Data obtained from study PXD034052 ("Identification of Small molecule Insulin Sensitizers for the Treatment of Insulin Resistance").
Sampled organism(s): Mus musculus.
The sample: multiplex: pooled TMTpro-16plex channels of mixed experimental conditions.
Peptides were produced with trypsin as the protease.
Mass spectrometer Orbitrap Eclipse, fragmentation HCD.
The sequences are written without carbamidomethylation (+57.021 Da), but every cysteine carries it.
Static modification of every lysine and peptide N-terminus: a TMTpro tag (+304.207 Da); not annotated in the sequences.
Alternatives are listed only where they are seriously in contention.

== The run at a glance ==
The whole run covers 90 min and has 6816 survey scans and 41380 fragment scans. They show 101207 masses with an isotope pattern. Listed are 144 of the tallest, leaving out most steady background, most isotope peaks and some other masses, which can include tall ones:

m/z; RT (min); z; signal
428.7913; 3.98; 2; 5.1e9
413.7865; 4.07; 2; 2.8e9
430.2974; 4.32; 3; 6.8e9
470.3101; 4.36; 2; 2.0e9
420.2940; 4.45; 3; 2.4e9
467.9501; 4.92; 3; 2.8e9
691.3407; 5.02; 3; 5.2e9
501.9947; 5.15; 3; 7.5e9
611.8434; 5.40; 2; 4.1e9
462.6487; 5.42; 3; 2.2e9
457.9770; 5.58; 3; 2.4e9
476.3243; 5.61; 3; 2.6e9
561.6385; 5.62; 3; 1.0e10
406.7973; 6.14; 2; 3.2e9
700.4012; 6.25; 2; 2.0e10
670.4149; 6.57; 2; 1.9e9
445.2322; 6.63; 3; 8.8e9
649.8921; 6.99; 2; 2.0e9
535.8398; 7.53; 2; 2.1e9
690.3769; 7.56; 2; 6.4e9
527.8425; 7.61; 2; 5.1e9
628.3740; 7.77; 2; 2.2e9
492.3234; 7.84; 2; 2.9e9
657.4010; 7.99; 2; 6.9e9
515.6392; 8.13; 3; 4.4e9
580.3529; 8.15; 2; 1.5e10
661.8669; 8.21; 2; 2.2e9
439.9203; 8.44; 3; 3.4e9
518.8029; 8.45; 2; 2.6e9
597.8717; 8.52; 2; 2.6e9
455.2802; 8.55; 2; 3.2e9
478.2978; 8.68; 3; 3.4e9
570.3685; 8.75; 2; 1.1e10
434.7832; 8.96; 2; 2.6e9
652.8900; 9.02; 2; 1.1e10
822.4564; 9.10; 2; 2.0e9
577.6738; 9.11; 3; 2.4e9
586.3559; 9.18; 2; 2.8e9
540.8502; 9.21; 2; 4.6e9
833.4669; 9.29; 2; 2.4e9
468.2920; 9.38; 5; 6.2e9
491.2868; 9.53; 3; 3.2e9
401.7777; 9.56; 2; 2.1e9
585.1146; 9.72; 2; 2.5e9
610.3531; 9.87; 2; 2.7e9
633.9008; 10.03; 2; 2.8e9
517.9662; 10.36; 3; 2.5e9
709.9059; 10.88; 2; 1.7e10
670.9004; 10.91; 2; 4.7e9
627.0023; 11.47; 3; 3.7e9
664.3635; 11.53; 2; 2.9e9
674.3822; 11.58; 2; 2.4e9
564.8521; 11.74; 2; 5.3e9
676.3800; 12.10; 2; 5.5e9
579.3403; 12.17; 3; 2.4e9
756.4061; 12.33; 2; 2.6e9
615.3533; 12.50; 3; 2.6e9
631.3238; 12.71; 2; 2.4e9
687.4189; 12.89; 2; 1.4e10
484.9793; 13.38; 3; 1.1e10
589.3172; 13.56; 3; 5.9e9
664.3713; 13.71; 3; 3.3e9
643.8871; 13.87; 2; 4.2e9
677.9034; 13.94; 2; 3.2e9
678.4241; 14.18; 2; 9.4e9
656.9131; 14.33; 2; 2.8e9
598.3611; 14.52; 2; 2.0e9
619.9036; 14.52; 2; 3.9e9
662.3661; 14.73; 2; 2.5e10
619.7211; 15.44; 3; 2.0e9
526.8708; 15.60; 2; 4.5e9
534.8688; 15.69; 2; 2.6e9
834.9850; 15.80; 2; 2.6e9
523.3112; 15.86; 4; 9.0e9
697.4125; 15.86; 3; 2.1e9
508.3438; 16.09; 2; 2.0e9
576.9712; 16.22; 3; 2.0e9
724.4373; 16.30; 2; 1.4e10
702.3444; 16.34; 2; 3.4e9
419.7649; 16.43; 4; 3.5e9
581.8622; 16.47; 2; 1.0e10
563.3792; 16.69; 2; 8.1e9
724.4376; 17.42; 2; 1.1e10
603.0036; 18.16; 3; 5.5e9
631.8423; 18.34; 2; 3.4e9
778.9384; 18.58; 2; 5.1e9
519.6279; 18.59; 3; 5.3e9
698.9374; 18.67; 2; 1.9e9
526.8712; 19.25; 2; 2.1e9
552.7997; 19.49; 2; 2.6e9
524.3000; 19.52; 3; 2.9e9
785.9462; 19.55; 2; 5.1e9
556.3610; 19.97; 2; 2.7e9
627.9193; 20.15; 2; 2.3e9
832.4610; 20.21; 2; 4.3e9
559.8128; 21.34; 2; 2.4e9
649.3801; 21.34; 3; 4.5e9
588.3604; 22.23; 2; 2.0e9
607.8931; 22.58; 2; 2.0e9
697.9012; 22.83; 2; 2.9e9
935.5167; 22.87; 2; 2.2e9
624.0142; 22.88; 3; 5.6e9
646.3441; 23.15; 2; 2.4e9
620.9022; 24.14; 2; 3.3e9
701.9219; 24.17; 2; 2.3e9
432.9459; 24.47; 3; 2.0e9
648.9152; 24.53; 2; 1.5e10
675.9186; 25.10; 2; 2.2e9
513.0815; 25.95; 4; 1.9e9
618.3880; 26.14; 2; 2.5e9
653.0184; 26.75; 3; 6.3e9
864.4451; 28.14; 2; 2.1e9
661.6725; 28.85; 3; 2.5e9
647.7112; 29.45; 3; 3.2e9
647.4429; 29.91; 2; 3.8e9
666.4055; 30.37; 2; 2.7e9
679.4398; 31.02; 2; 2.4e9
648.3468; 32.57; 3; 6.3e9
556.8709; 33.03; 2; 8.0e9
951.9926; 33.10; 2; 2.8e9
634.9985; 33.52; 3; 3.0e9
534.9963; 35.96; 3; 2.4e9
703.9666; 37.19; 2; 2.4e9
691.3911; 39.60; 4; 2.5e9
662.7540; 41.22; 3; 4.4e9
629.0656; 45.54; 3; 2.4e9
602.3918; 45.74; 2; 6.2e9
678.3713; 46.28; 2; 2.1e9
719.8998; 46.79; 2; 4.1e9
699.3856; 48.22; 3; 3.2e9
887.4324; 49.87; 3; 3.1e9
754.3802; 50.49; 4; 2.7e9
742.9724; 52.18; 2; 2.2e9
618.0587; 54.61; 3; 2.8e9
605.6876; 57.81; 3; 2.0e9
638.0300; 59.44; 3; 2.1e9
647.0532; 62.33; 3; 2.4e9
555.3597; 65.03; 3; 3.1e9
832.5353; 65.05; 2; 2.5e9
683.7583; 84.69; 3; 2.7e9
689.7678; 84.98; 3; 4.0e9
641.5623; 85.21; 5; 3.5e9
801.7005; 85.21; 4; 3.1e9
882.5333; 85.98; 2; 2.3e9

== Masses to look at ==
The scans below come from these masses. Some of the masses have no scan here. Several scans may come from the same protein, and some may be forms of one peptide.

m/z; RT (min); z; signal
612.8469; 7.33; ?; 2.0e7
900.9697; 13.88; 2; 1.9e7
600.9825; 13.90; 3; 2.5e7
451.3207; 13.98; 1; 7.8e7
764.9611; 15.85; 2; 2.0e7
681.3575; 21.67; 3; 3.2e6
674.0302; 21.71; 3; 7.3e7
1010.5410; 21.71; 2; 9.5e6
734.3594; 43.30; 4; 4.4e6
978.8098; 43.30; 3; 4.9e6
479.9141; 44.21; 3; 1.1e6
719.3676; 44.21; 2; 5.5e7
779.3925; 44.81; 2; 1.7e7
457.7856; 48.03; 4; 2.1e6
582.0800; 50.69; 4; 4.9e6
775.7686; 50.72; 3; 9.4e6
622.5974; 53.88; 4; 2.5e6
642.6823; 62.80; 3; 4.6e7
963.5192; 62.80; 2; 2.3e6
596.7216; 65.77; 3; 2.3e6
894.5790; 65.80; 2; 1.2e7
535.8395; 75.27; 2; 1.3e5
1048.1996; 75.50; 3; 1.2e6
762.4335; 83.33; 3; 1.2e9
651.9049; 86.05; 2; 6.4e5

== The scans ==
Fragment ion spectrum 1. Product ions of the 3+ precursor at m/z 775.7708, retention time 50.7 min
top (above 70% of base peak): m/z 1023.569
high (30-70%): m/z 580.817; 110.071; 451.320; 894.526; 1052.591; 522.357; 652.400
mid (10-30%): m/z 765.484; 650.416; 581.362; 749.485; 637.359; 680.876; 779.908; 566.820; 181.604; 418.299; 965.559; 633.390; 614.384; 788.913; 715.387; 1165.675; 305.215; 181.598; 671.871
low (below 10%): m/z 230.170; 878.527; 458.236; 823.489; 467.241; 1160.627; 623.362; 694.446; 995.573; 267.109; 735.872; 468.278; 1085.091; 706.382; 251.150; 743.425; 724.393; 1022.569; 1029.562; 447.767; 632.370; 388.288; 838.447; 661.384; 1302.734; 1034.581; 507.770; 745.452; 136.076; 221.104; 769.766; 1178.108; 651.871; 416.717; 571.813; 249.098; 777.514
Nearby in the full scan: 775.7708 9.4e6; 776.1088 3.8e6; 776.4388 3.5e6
Labelled peaks: 1023.57 is b6 | 580.82 is b7++ | 110.07 is imm. H | 451.32 is y1 | 894.53 is b5 | 1052.59 is y7 | 522.36 is y2 | 652.40 is b3 | 765.48 is b4 | 650.42 is y3 | 581.36 is b2 | 749.49 is y4 | 637.36 is b8++ | 680.88 is b9++ | 779.91 is b11-H2O++ | 418.30 is b1 | 965.56 is y6 | 633.39 is y3-NH3 | 788.91 is b11++ | 715.39 is b10-H2O++ | 1165.68 is y8 | 305.22 is tag ion | 671.87 is b9-H2O++ | 878.53 is y5 | 1160.63 is b7 | 995.57 is a6 | 267.11 is EH internal | 251.15 is HL internal | 724.39 is b10++ | 838.45 is b12++ | 1302.73 is y9 | 1034.58 is y7-H2O | 136.08 is imm. Y | 769.77 is precursor-H2O+++ | 651.87 is y9++ | 571.81 is b7-H2O++ | 249.10 is EH-H2O internal
Best candidate: LYALEEHLSSEVQAK
Estimated confidence: high, 99%

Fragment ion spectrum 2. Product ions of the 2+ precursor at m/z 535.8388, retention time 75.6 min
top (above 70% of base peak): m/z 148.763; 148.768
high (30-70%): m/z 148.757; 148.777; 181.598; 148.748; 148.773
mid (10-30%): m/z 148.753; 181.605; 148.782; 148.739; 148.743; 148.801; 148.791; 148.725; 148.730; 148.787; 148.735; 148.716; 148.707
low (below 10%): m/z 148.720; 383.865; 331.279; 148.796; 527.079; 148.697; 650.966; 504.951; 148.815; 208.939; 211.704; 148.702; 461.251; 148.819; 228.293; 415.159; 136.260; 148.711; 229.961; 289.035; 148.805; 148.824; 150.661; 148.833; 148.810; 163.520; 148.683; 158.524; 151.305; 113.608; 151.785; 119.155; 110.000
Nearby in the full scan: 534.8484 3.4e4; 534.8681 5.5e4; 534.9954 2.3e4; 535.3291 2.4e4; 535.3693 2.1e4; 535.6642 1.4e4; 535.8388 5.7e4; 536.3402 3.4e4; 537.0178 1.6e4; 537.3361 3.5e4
Labelled peaks: -
Best candidate: no confident match

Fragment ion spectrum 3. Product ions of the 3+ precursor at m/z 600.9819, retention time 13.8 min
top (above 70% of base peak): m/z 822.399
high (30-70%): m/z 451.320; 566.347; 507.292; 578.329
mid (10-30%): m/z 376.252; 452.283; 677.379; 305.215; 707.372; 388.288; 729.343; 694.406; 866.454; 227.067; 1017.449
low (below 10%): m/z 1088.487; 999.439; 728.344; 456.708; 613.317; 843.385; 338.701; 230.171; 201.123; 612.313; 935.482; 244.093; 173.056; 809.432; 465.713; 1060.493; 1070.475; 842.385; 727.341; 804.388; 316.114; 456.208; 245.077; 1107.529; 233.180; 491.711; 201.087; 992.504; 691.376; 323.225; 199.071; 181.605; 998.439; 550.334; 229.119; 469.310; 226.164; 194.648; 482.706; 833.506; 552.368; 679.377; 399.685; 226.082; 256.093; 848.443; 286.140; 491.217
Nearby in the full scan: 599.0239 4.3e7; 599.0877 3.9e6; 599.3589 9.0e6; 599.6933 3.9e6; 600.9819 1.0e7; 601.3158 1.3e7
Labelled peaks: 822.40 is b5 | 451.32 is y1 | 566.35 is y2 | 507.29 is b2 | 578.33 is b3 | 376.25 is b1 | 677.38 is y3-NH3 | 305.22 is tag ion | 707.37 is b4 | 694.41 is y3 | 866.45 is y5 | 227.07 is ED-H2O internal | 338.70 is y3-H2O++ | 201.12 is DL-CO internal | 612.31 is y8++ | 935.48 is b6 | 244.09 is DQ internal | 173.06 is GD internal | 809.43 is y4 | 804.39 is b5-H2O | 316.11 is AED internal | 245.08 is ED internal | 1107.53 is b8 | 201.09 is AE internal | 992.50 is b7 | 550.33 is a3 | 229.12 is DL internal | 226.16 is y1++ | 679.38 is a4 | 848.44 is y5-H2O | 286.14 is DLG internal
Best candidate: AMAEDLGDQDK
Estimated confidence: high, 99%

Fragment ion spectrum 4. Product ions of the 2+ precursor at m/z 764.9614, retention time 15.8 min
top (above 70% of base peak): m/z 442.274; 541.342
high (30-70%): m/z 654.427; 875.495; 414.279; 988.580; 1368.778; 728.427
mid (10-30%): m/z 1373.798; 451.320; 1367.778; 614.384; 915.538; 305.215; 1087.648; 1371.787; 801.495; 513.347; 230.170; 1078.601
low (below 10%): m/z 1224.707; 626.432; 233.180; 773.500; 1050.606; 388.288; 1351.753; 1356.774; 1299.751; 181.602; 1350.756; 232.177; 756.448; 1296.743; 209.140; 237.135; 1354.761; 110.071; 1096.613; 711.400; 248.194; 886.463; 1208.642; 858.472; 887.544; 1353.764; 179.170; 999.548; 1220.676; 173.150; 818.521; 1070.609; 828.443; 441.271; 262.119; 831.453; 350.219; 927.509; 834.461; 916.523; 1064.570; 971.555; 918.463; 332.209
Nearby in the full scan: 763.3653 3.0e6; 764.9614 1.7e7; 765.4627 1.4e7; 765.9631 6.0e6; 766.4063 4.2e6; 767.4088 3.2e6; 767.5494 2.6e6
Labelled peaks: 442.27 is b1 | 541.34 is b2 | 654.43 is b3 | 875.50 is y4 | 414.28 is a1 | 988.58 is y5 | 728.43 is y3 | 451.32 is y1 | 614.38 is y2 | 915.54 is b5 | 305.22 is tag ion | 1087.65 is y6 | 801.50 is b4 | 513.35 is a2 | 1078.60 is b6 | 626.43 is a3 | 773.50 is a4 | 1050.61 is a6 | 756.45 is precursor-NH3++ | 110.07 is imm. H | 711.40 is y3-NH3 | 858.47 is y4-NH3 | 887.54 is a5 | 262.12 is FN internal | 971.56 is y5-NH3
Best candidate: HVIFNYK
Estimated confidence: high, 99%

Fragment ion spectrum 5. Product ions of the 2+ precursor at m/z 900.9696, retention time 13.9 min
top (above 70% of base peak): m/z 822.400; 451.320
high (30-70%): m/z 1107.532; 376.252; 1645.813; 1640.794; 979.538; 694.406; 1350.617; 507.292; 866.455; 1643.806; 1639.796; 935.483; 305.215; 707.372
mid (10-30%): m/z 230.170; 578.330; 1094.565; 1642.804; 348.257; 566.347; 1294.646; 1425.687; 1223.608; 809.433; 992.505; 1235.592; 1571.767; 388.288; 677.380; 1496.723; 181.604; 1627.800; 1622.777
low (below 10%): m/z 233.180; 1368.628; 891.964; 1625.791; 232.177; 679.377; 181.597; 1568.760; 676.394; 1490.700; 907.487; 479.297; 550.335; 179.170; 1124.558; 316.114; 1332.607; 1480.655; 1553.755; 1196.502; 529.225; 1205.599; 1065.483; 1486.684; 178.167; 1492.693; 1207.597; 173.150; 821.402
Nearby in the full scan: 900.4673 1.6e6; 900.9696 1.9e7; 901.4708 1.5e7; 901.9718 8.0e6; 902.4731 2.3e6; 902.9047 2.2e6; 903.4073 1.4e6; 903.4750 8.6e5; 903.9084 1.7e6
The same neutral mass as scan 3, at another charge and at about the same time. Shared peaks include that scan's b6, b7, b8, y1, y2, y3, y4 and y5.
Labelled peaks: 822.40 is b5 | 451.32 is y1 | 1107.53 is b8 | 376.25 is b1 | 979.54 is y6 | 694.41 is y3 | 1350.62 is b10 | 507.29 is b2 | 866.46 is y5 | 935.48 is b6 | 305.22 is tag ion | 707.37 is b4 | 578.33 is b3 | 1094.57 is y7 | 348.26 is a1 | 566.35 is y2 | 1294.65 is y9 | 1425.69 is y10 | 1223.61 is y8 | 809.43 is y4 | 992.51 is b7 | 1235.59 is b9 | 677.38 is y3-NH3 | 891.96 is precursor-H2O++ | 679.38 is a4 | 676.39 is y3-H2O | 907.49 is a6 | 479.30 is a2 | 550.34 is a3 | 316.11 is AED internal | 1332.61 is b10-H2O | 1205.60 is y8-H2O | 1207.60 is a9
Best candidate: AMAEDLGDQDK
Estimated confidence: high, 99%

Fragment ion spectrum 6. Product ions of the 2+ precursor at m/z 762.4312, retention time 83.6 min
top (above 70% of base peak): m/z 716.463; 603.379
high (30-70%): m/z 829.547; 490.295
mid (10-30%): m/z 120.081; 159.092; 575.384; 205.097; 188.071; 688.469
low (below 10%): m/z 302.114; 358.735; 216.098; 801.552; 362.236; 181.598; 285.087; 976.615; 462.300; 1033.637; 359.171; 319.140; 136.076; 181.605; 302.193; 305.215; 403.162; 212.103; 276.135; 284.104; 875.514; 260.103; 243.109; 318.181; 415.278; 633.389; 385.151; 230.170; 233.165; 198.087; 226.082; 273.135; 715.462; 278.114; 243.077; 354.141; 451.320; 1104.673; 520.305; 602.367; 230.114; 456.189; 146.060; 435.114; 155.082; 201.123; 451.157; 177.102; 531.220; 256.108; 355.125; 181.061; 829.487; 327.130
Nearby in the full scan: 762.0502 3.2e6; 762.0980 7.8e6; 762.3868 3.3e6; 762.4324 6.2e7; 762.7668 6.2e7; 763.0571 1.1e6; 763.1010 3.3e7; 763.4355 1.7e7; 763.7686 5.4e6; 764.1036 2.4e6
Labelled peaks: 716.46 is b4 | 603.38 is b3 | 829.55 is b5 | 490.30 is b2 | 120.08 is imm. F | 159.09 is imm. W | 575.38 is a3 | 205.10 is y1 | 688.47 is a4 | 302.11 is y2-NH3 | 216.10 is TN internal | 801.55 is a5 | 362.24 is b1 | 976.62 is b6 | 462.30 is a2 | 1033.64 is b7 | 319.14 is y2 | 305.22 is tag ion | 403.16 is y3-NH3 | 212.10 is GAT-H2O internal | 276.14 is FGA internal | 318.18 is IFG internal | 198.09 is TN-H2O internal | 1104.67 is b8 | 230.11 is GAT internal | 531.22 is y5-NH3
Best candidate: GQLLIFGATNW
Estimated confidence: high, 99%

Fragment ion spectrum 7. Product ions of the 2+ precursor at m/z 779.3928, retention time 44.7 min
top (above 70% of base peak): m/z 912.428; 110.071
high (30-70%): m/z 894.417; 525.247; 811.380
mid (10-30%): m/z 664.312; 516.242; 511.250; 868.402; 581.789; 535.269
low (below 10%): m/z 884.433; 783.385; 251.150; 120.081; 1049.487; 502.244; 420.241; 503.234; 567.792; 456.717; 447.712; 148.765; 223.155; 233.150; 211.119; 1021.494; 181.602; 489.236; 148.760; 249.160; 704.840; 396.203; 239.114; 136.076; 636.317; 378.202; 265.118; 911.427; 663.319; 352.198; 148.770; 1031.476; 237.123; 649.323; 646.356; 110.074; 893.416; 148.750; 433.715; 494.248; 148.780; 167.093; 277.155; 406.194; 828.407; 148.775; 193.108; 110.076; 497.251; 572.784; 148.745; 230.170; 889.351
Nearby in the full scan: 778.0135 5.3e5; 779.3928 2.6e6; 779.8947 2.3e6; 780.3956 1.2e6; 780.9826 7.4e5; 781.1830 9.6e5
Labelled peaks: 912.43 is b5 | 110.07 is imm. H | 894.42 is b5-H2O | 525.25 is b6++ | 811.38 is b4 | 664.31 is b3 | 516.24 is b6-H2O++ | 581.79 is b7++ | 535.27 is b2 | 884.43 is a5 | 783.39 is a4 | 251.15 is HL internal | 120.08 is imm. F | 1049.49 is b6 | 420.24 is b1 | 223.16 is HL-CO internal | 233.15 is y2 | 211.12 is TH-CO internal | 1021.49 is a6 | 249.16 is LY-CO internal | 704.84 is b9-H2O++ | 239.11 is TH internal | 136.08 is imm. Y | 636.32 is a3 | 378.20 is y3-H2O | 265.12 is YT internal | 663.32 is b8++ | 352.20 is THL internal | 1031.48 is b6-H2O | 237.12 is YT-CO internal | 646.36 is y5 | 277.16 is LY internal | 572.78 is b7-H2O++
Best candidate: DDEFTHLYTL
Estimated confidence: high, 99%

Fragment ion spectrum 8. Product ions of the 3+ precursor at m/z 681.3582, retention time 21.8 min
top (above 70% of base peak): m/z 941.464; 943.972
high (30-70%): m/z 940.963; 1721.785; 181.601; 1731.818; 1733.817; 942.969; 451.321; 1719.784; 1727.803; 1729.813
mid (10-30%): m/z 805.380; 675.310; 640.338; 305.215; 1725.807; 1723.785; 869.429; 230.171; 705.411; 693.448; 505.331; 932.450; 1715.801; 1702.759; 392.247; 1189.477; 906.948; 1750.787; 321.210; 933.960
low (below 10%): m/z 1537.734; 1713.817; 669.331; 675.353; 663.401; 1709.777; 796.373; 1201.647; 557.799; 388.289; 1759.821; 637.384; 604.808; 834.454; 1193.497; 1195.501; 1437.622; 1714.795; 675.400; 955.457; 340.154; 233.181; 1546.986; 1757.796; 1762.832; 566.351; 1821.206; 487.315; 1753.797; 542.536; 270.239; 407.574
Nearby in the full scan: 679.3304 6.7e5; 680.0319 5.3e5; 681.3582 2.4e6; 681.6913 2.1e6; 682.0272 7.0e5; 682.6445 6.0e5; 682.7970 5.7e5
Labelled peaks: 451.32 is y1 | 305.22 is tag ion | 705.41 is b4 | 693.45 is y3 | 505.33 is b2 | 392.25 is b1 | 1537.73 is y10 | 669.33 is y8++ | 675.35 is precursor-H2O+++ | 604.81 is y7++ | 834.45 is b5
Best candidate: SIAEEQYSDLEK with a sodium ion in place of a proton (+21.982 Da); the site is not settled
Estimated confidence: low, 40%
Other candidates: another sequence or form, low, 60%

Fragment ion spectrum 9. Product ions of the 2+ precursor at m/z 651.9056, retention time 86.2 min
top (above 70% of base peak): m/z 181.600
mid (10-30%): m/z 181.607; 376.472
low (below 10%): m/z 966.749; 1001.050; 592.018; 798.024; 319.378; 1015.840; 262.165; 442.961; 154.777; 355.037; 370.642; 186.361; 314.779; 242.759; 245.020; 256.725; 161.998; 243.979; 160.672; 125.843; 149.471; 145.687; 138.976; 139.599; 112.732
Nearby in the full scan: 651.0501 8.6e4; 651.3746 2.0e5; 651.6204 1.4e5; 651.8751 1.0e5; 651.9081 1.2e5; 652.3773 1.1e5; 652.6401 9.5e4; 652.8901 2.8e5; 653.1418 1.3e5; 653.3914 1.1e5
Labelled peaks: -
Best candidate: unassigned

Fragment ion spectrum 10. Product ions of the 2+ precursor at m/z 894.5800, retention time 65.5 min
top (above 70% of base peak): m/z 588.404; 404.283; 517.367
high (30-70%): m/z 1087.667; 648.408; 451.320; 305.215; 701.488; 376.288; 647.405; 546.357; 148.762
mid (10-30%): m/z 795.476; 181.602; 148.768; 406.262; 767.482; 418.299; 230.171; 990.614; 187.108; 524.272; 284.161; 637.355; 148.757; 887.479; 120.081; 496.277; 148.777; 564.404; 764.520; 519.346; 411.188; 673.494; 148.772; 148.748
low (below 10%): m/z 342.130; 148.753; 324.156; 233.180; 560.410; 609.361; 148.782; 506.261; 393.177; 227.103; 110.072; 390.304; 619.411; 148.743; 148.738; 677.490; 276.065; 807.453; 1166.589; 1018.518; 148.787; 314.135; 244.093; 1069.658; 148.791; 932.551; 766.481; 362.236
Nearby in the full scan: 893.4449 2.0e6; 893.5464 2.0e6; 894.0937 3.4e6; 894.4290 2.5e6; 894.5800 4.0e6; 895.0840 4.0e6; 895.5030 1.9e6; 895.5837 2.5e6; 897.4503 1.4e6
Labelled peaks: 588.40 is b3 | 404.28 is b1 | 517.37 is b2 | 1087.67 is y7 | 451.32 is y1 | 305.22 is tag ion | 701.49 is b4 | 376.29 is a1 | 990.61 is y6 | 524.27 is PPESL internal | 637.36 is PPESLI internal | 564.40 is y2 | 764.52 is y4 | 411.19 is PPES internal | 673.49 is a4 | 324.16 is PPE internal | 560.41 is a3 | 227.10 is PE internal | 677.49 is y3 | 314.14 is PES internal | 1069.66 is y7-H2O
Best candidate: VLALPPESLIK
Estimated confidence: high, 99%

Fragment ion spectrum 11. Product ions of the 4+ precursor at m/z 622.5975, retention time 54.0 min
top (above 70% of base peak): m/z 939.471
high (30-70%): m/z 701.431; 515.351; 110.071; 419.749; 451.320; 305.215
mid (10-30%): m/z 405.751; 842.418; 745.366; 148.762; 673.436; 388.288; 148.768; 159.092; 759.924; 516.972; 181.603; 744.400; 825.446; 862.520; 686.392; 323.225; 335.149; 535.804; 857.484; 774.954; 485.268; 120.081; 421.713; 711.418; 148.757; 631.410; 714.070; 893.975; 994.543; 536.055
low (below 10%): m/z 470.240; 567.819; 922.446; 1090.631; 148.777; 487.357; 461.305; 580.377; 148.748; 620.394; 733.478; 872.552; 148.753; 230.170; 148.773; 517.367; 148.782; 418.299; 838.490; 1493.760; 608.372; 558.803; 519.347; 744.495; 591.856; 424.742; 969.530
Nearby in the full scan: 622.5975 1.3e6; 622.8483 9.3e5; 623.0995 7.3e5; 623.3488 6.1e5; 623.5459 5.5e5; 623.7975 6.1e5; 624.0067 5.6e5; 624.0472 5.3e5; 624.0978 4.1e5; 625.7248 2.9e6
Labelled peaks: 939.47 is y8 | 701.43 is b3 | 515.35 is b2 | 110.07 is imm. H | 419.75 is b4++ | 305.22 is tag ion | 842.42 is y7 | 745.37 is y6 | 673.44 is a3 | 159.09 is imm. W | 759.92 is y10++ | 516.97 is b7+++ | 825.45 is y11++ | 686.39 is y9++ | 335.15 is y2 | 774.95 is b7++ | 485.27 is b5++ | 120.08 is imm. F | 421.71 is y7++ | 711.42 is MFK internal | 893.98 is y12++ | 470.24 is y8++ | 922.45 is y8-NH3 | 487.36 is a2 | 580.38 is FK internal | 838.49 is b4 | 558.80 is b6++ | 969.53 is b5
Best candidate: PLWHMFKPPPALECR
Estimated confidence: high, 99%

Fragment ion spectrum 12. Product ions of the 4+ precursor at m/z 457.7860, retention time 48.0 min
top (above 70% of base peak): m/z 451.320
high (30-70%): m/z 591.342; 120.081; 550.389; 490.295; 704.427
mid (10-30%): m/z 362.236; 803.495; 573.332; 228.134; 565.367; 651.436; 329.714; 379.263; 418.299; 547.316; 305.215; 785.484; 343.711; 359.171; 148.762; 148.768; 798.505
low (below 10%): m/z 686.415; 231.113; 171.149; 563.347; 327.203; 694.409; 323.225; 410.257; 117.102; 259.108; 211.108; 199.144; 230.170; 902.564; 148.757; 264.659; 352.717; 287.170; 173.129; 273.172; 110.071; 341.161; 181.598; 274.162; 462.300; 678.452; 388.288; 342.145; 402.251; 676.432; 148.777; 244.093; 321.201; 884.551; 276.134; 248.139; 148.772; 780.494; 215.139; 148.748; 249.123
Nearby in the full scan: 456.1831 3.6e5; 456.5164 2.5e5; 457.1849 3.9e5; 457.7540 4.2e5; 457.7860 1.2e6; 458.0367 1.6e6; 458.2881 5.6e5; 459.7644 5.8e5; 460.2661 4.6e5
Labelled peaks: 451.32 is y1 | 591.34 is b3 | 120.08 is imm. F | 550.39 is y2 | 490.30 is b2 | 704.43 is b4 | 362.24 is b1 | 803.50 is b5 | 573.33 is b3-H2O | 228.13 is VQ internal | 651.44 is y3 | 305.22 is tag ion | 785.48 is b5-H2O | 798.51 is y4 | 686.42 is b4-H2O | 231.11 is FT-H2O internal | 171.15 is VV-CO internal | 563.35 is a3 | 327.20 is VVQ internal | 199.14 is VV internal | 902.56 is b6 | 462.30 is a2 | 676.43 is a4 | 884.55 is b6-H2O | 276.13 is QF internal | 248.14 is QF-CO internal | 780.49 is y4-H2O | 215.14 is TL internal | 249.12 is FT internal
Best candidate: GQTLVVQFTVK
Estimated confidence: high, 99%

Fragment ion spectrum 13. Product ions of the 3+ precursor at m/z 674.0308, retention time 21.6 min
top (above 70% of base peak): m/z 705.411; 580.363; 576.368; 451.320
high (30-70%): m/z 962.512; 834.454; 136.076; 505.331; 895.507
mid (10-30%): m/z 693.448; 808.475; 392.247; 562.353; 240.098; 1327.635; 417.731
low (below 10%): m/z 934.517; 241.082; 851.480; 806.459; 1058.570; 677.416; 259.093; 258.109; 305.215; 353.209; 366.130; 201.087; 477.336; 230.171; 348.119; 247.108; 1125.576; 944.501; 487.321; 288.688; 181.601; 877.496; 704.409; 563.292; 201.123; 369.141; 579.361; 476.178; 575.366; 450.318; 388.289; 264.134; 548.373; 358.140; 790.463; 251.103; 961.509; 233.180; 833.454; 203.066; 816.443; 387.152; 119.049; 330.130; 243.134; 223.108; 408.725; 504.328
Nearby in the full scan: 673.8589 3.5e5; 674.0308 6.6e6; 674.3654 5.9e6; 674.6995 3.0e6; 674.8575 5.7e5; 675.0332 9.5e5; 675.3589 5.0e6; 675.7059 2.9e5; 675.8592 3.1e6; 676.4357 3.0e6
Labelled peaks: 705.41 is b4 | 580.36 is y2 | 576.37 is b3 | 451.32 is y1 | 962.51 is b6 | 834.45 is b5 | 136.08 is imm. Y | 505.33 is b2 | 895.51 is y5 | 693.45 is y3 | 808.48 is y4 | 392.25 is b1 | 562.35 is y2-H2O | 240.10 is EQ-H2O internal | 1327.64 is b9 | 934.52 is a6 | 241.08 is EE-H2O internal | 806.46 is a5 | 1058.57 is y6 | 677.42 is a4 | 259.09 is EE internal | 258.11 is EQ internal | 305.22 is tag ion | 366.13 is YSD internal | 201.09 is AE internal | 477.34 is a2 | 348.12 is YSD-H2O internal | 1125.58 is b7 | 944.50 is b6-H2O | 487.32 is b2-H2O | 877.50 is y5-H2O | 369.14 is EEQ-H2O internal | 548.37 is a3 | 790.46 is y4-H2O | 251.10 is YS internal | 203.07 is SD internal | 816.44 is b5-H2O | 387.15 is EEQ internal | 330.13 is AEE internal | 243.13 is LE internal | 223.11 is YS-CO internal
Best candidate: SIAEEQYSDLEK
Estimated confidence: high, 99%

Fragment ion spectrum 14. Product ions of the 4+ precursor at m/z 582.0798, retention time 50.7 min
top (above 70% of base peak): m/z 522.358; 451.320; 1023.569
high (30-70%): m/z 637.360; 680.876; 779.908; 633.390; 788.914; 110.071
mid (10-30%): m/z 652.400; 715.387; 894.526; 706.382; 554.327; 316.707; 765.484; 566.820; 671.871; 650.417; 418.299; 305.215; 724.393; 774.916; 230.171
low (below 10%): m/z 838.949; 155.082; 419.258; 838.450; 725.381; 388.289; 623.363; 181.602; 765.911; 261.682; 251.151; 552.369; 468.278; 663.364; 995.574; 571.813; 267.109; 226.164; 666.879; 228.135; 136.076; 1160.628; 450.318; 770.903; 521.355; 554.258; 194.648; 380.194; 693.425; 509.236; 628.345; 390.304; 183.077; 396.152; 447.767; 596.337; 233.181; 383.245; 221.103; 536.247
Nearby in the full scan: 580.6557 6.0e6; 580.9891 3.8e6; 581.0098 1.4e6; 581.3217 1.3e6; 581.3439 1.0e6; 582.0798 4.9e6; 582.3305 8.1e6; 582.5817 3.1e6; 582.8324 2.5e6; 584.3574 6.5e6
The same neutral mass as scan 1, in a different charge state and at about the same time. Recurring here: that scan's b8++, b9++, b10++, b11++, b12++, y1, y2 and y3.
Labelled peaks: 522.36 is y2 | 451.32 is y1 | 1023.57 is b6 | 637.36 is b8++ | 680.88 is b9++ | 779.91 is b11-H2O++ | 633.39 is y3-NH3 | 788.91 is b11++ | 110.07 is imm. H | 652.40 is b3 | 715.39 is b10-H2O++ | 894.53 is b5 | 765.48 is b4 | 671.87 is b9-H2O++ | 650.42 is y3 | 418.30 is b1 | 305.22 is tag ion | 724.39 is b10++ | 838.95 is b12++ isotope | 838.45 is b12++ | 261.68 is y2++ | 251.15 is HL internal | 995.57 is a6 | 571.81 is b7-H2O++ | 267.11 is EH internal | 226.16 is y1++ | 228.14 is VQ internal | 136.08 is imm. Y | 1160.63 is b7 | 380.19 is EHL internal | 509.24 is LEEH internal | 390.30 is a1 | 396.15 is EEH internal
Best candidate: LYALEEHLSSEVQAK
Estimated confidence: high, 99%

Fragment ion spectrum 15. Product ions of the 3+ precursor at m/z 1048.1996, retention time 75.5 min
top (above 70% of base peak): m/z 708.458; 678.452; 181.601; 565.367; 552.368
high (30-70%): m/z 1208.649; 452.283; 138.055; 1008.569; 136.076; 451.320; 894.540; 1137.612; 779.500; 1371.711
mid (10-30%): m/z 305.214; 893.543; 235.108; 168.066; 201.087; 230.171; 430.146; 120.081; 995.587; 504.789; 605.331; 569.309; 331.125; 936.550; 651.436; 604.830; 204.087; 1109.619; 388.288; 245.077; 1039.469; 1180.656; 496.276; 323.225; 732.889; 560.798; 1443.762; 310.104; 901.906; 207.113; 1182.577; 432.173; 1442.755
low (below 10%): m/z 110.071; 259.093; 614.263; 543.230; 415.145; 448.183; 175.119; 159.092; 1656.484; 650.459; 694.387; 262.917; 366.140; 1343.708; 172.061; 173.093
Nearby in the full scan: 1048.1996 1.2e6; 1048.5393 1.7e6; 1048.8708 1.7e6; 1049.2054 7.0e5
Labelled peaks: 708.46 is y4 | 678.45 is b3 | 565.37 is b2 | 552.37 is y2 | 1208.65 is b8 | 452.28 is b1 | 1008.57 is b6 | 136.08 is imm. Y | 451.32 is y1 | 894.54 is y5 | 1137.61 is b7 | 779.50 is b4 | 1371.71 is b9 | 305.21 is tag ion | 893.54 is b5 | 235.11 is AY internal | 201.09 is EA internal | 120.08 is imm. F | 995.59 is y6 | 331.13 is TND internal | 651.44 is y3 | 1109.62 is a7 | 245.08 is DE internal | 1180.66 is a8 | 1443.76 is b10 isotope | 207.11 is AY-CO internal | 1442.76 is b10 | 259.09 is EE internal | 448.18 is EFGN internal | 159.09 is imm. W | 650.46 is a3 | 173.09 is EA-CO internal
Best candidate: FLITNDEAYAEEFGNETWGVTK
Estimated confidence: high, 99%

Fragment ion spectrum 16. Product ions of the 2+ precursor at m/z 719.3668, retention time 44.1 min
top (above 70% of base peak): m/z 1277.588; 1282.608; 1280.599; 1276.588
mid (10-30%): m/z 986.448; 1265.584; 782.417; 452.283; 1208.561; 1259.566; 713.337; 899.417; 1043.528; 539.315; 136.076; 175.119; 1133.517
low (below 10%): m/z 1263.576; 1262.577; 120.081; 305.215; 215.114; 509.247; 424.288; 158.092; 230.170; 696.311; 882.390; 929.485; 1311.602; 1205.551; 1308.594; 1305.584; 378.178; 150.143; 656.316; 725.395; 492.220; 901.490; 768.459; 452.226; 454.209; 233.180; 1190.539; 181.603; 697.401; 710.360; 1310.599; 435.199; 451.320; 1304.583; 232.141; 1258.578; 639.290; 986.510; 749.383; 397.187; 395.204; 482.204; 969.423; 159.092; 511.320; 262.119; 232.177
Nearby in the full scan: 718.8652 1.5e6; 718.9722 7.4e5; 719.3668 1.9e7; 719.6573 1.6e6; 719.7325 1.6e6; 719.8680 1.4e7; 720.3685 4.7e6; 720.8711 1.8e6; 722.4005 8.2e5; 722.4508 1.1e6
Labelled peaks: 986.45 is y9 | 782.42 is b4 | 452.28 is b1 | 713.34 is y7 | 899.42 is y8 | 1043.53 is b7 | 539.32 is b2 | 136.08 is imm. Y | 175.12 is y1 | 120.08 is imm. F | 305.22 is tag ion | 215.11 is y2-NH3 | 509.25 is y5 | 424.29 is a1 | 158.09 is y1-NH3 | 696.31 is y7-NH3 | 882.39 is y8-NH3 | 929.49 is b5 | 378.18 is y3-NH3 | 656.32 is y6 | 725.40 is b3 | 492.22 is y5-NH3 | 901.49 is a5 | 452.23 is y4 | 697.40 is a3 | 710.36 is precursor-H2O++ | 435.20 is y4-NH3 | 232.14 is y2 | 639.29 is y6-NH3 | 986.51 is b6 | 395.20 is y3 | 969.42 is y9-NH3 | 159.09 is imm. W | 511.32 is a2 | 262.12 is GFG internal
Best candidate: FSWGFGGYGR
Estimated confidence: high, 99%

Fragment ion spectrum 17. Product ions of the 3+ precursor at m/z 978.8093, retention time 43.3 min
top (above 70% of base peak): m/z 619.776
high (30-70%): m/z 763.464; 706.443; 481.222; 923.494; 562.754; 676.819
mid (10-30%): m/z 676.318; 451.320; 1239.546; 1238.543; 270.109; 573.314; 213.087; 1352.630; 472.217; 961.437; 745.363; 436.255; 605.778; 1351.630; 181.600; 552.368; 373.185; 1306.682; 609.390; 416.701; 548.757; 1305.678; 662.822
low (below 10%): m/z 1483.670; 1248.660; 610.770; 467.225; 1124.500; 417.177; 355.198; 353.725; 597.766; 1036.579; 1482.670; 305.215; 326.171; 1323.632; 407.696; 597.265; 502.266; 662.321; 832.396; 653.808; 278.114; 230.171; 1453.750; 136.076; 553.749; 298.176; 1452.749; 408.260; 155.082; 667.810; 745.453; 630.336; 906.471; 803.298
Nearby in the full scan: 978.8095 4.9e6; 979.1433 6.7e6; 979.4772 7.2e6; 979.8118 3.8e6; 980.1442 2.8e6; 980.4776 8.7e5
Labelled peaks: 619.78 is b8++ | 763.46 is y5 | 706.44 is y4 | 481.22 is b6++ | 923.49 is y6 | 562.75 is b7++ | 676.82 is b9++ isotope | 676.32 is b9++ | 451.32 is y1 | 1239.55 is b8 isotope | 1238.54 is b8 | 270.11 is GPD internal | 573.31 is b2 | 213.09 is PD internal | 1352.63 is b9 isotope | 472.22 is b6-H2O++ | 961.44 is b6 | 745.36 is b4 | 436.26 is b1 | 1351.63 is b9 | 552.37 is y2 | 373.19 is b4++ | 1306.68 is y10 isotope | 609.39 is y3 | 416.70 is b5++ | 1305.68 is y10 | 1483.67 is b10 isotope | 1248.66 is y9 | 610.77 is b8-H2O++ | 1124.50 is b7 | 417.18 is FGPD internal | 353.73 is y4++ | 1036.58 is y7 | 1482.67 is b10 | 305.22 is tag ion | 326.17 is PDI internal | 1323.63 is a9 | 407.70 is b5-H2O++ | 832.40 is b5 | 278.11 is YN internal | 1453.75 is y11 isotope | 136.08 is imm. Y | 553.75 is b7-H2O++ | 1452.75 is y11 | 408.26 is a1 | 155.08 is GP internal | 667.81 is b9-NH3++ | 745.45 is y5-H2O | 630.34 is b3 | 906.47 is y6-NH3
Best candidate: MHGDSEYNIMFGPDICGPGTK
Estimated confidence: high, 99%

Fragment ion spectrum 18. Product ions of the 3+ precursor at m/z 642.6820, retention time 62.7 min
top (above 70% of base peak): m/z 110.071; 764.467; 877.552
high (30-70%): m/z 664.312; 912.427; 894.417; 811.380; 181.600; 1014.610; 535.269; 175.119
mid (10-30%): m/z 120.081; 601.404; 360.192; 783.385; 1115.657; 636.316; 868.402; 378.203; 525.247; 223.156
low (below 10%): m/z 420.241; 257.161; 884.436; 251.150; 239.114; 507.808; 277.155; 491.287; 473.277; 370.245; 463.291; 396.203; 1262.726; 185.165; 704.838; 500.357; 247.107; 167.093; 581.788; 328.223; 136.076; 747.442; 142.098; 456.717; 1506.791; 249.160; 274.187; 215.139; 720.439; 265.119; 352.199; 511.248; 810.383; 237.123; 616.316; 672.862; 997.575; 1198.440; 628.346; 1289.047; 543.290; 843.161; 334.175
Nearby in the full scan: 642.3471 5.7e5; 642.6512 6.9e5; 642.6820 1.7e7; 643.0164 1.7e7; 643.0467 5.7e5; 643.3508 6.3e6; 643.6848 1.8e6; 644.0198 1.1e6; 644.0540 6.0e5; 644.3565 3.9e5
Relative to scan 7, the neutral mass is about 368.25 Da heavier. Recurring here: that scan's b1, b2, b3, b4, b5, b6++ and b7++. Shifted by that mass: scan 7's y2 to 601.40 (y5 here), y5 to 1014.61 (y8 here).
Labelled peaks: 110.07 is imm. H | 764.47 is y6 | 877.55 is y7 | 664.31 is b3 | 912.43 is b5 | 894.42 is b5-H2O | 811.38 is b4 | 1014.61 is y8 | 535.27 is b2 | 175.12 is y1 | 120.08 is imm. F | 601.40 is y5 | 360.19 is LYT-H2O internal | 783.39 is a4 | 1115.66 is y9 | 636.32 is a3 | 378.20 is LYT internal | 525.25 is b6++ | 223.16 is HL-CO internal | 420.24 is b1 | 257.16 is y2-NH3 | 884.44 is a5 | 251.15 is HL internal | 239.11 is TH internal | 507.81 is y8++ | 277.16 is LY internal | 491.29 is LYTL internal | 370.25 is y3-NH3 | 1262.73 is y10 | 704.84 is b9-H2O++ | 500.36 is y4 | 247.11 is YT-H2O internal | 581.79 is b7++ | 328.22 is TLI internal | 136.08 is imm. Y | 747.44 is y6-NH3 | 1506.79 is y12 | 249.16 is LY-CO internal | 274.19 is y2 | 215.14 is TL internal | 265.12 is YT internal | 352.20 is THL internal | 237.12 is YT-CO internal | 997.58 is y8-NH3
Best candidate: DDEFTHLYTLIVR
Estimated confidence: high, 99%

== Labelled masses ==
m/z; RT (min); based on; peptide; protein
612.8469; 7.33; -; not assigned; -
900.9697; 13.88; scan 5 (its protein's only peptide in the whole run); AMAEDLGDQDK; Rtf1 (rests on one peptide)
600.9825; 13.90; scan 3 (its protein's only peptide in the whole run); AMAEDLGDQDK; Rtf1 (rests on one peptide)
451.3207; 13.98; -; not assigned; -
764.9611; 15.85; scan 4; HVIFNYK; Calr
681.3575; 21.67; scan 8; SIAEEQYSDLEK with a sodium ion in place of a proton (+21.982 Da); the site is not settled (only a guess); Rock2, if the peptide is right
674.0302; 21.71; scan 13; SIAEEQYSDLEK; Rock2
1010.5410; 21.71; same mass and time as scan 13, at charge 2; SIAEEQYSDLEK; Rock2
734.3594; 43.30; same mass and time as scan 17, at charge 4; MHGDSEYNIMFGPDICGPGTK; Calr
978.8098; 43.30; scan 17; MHGDSEYNIMFGPDICGPGTK; Calr
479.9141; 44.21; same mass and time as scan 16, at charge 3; FSWGFGGYGR; Rcc2
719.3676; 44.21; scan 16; FSWGFGGYGR; Rcc2
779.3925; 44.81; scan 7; DDEFTHLYTL; Calr
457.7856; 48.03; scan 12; GQTLVVQFTVK; Calr
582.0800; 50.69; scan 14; LYALEEHLSSEVQAK; Rock2
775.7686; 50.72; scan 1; LYALEEHLSSEVQAK; Rock2
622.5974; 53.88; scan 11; PLWHMFKPPPALECR; Rock2
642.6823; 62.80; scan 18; DDEFTHLYTLIVR; Calr
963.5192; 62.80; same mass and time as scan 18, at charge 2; DDEFTHLYTLIVR; Calr
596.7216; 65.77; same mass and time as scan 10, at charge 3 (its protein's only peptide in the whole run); VLALPPESLIK; Rars2 (rests on one peptide)
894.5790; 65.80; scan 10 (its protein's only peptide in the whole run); VLALPPESLIK; Rars2 (rests on one peptide)
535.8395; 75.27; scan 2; not assigned; -
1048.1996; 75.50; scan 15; FLITNDEAYAEEFGNETWGVTK; Calr
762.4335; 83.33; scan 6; GQLLIFGATNW; Rcc2
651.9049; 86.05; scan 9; not assigned; -

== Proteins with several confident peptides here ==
- Scans 1, 11, 13 and 14: 3 peptides of Rho-associated protein kinase 2 (Rock2, P70336). These scans cover residues 449-463, 930-941 and 1280-1294 of its 1388 residues. Scan 8 may belong here too.
- Scans 4, 7, 12, 15, 17 and 18: 6 peptides of Calreticulin (Calr, P14211). These scans cover residues 88-98, 122-142, 145-151, 165-177 and 330-351 of its 416 residues.
- Scans 6 and 16: 2 peptides of Protein RCC2 (Rcc2, Q8BK67). These scans cover residues 102-112 and 350-359 of its 520 residues.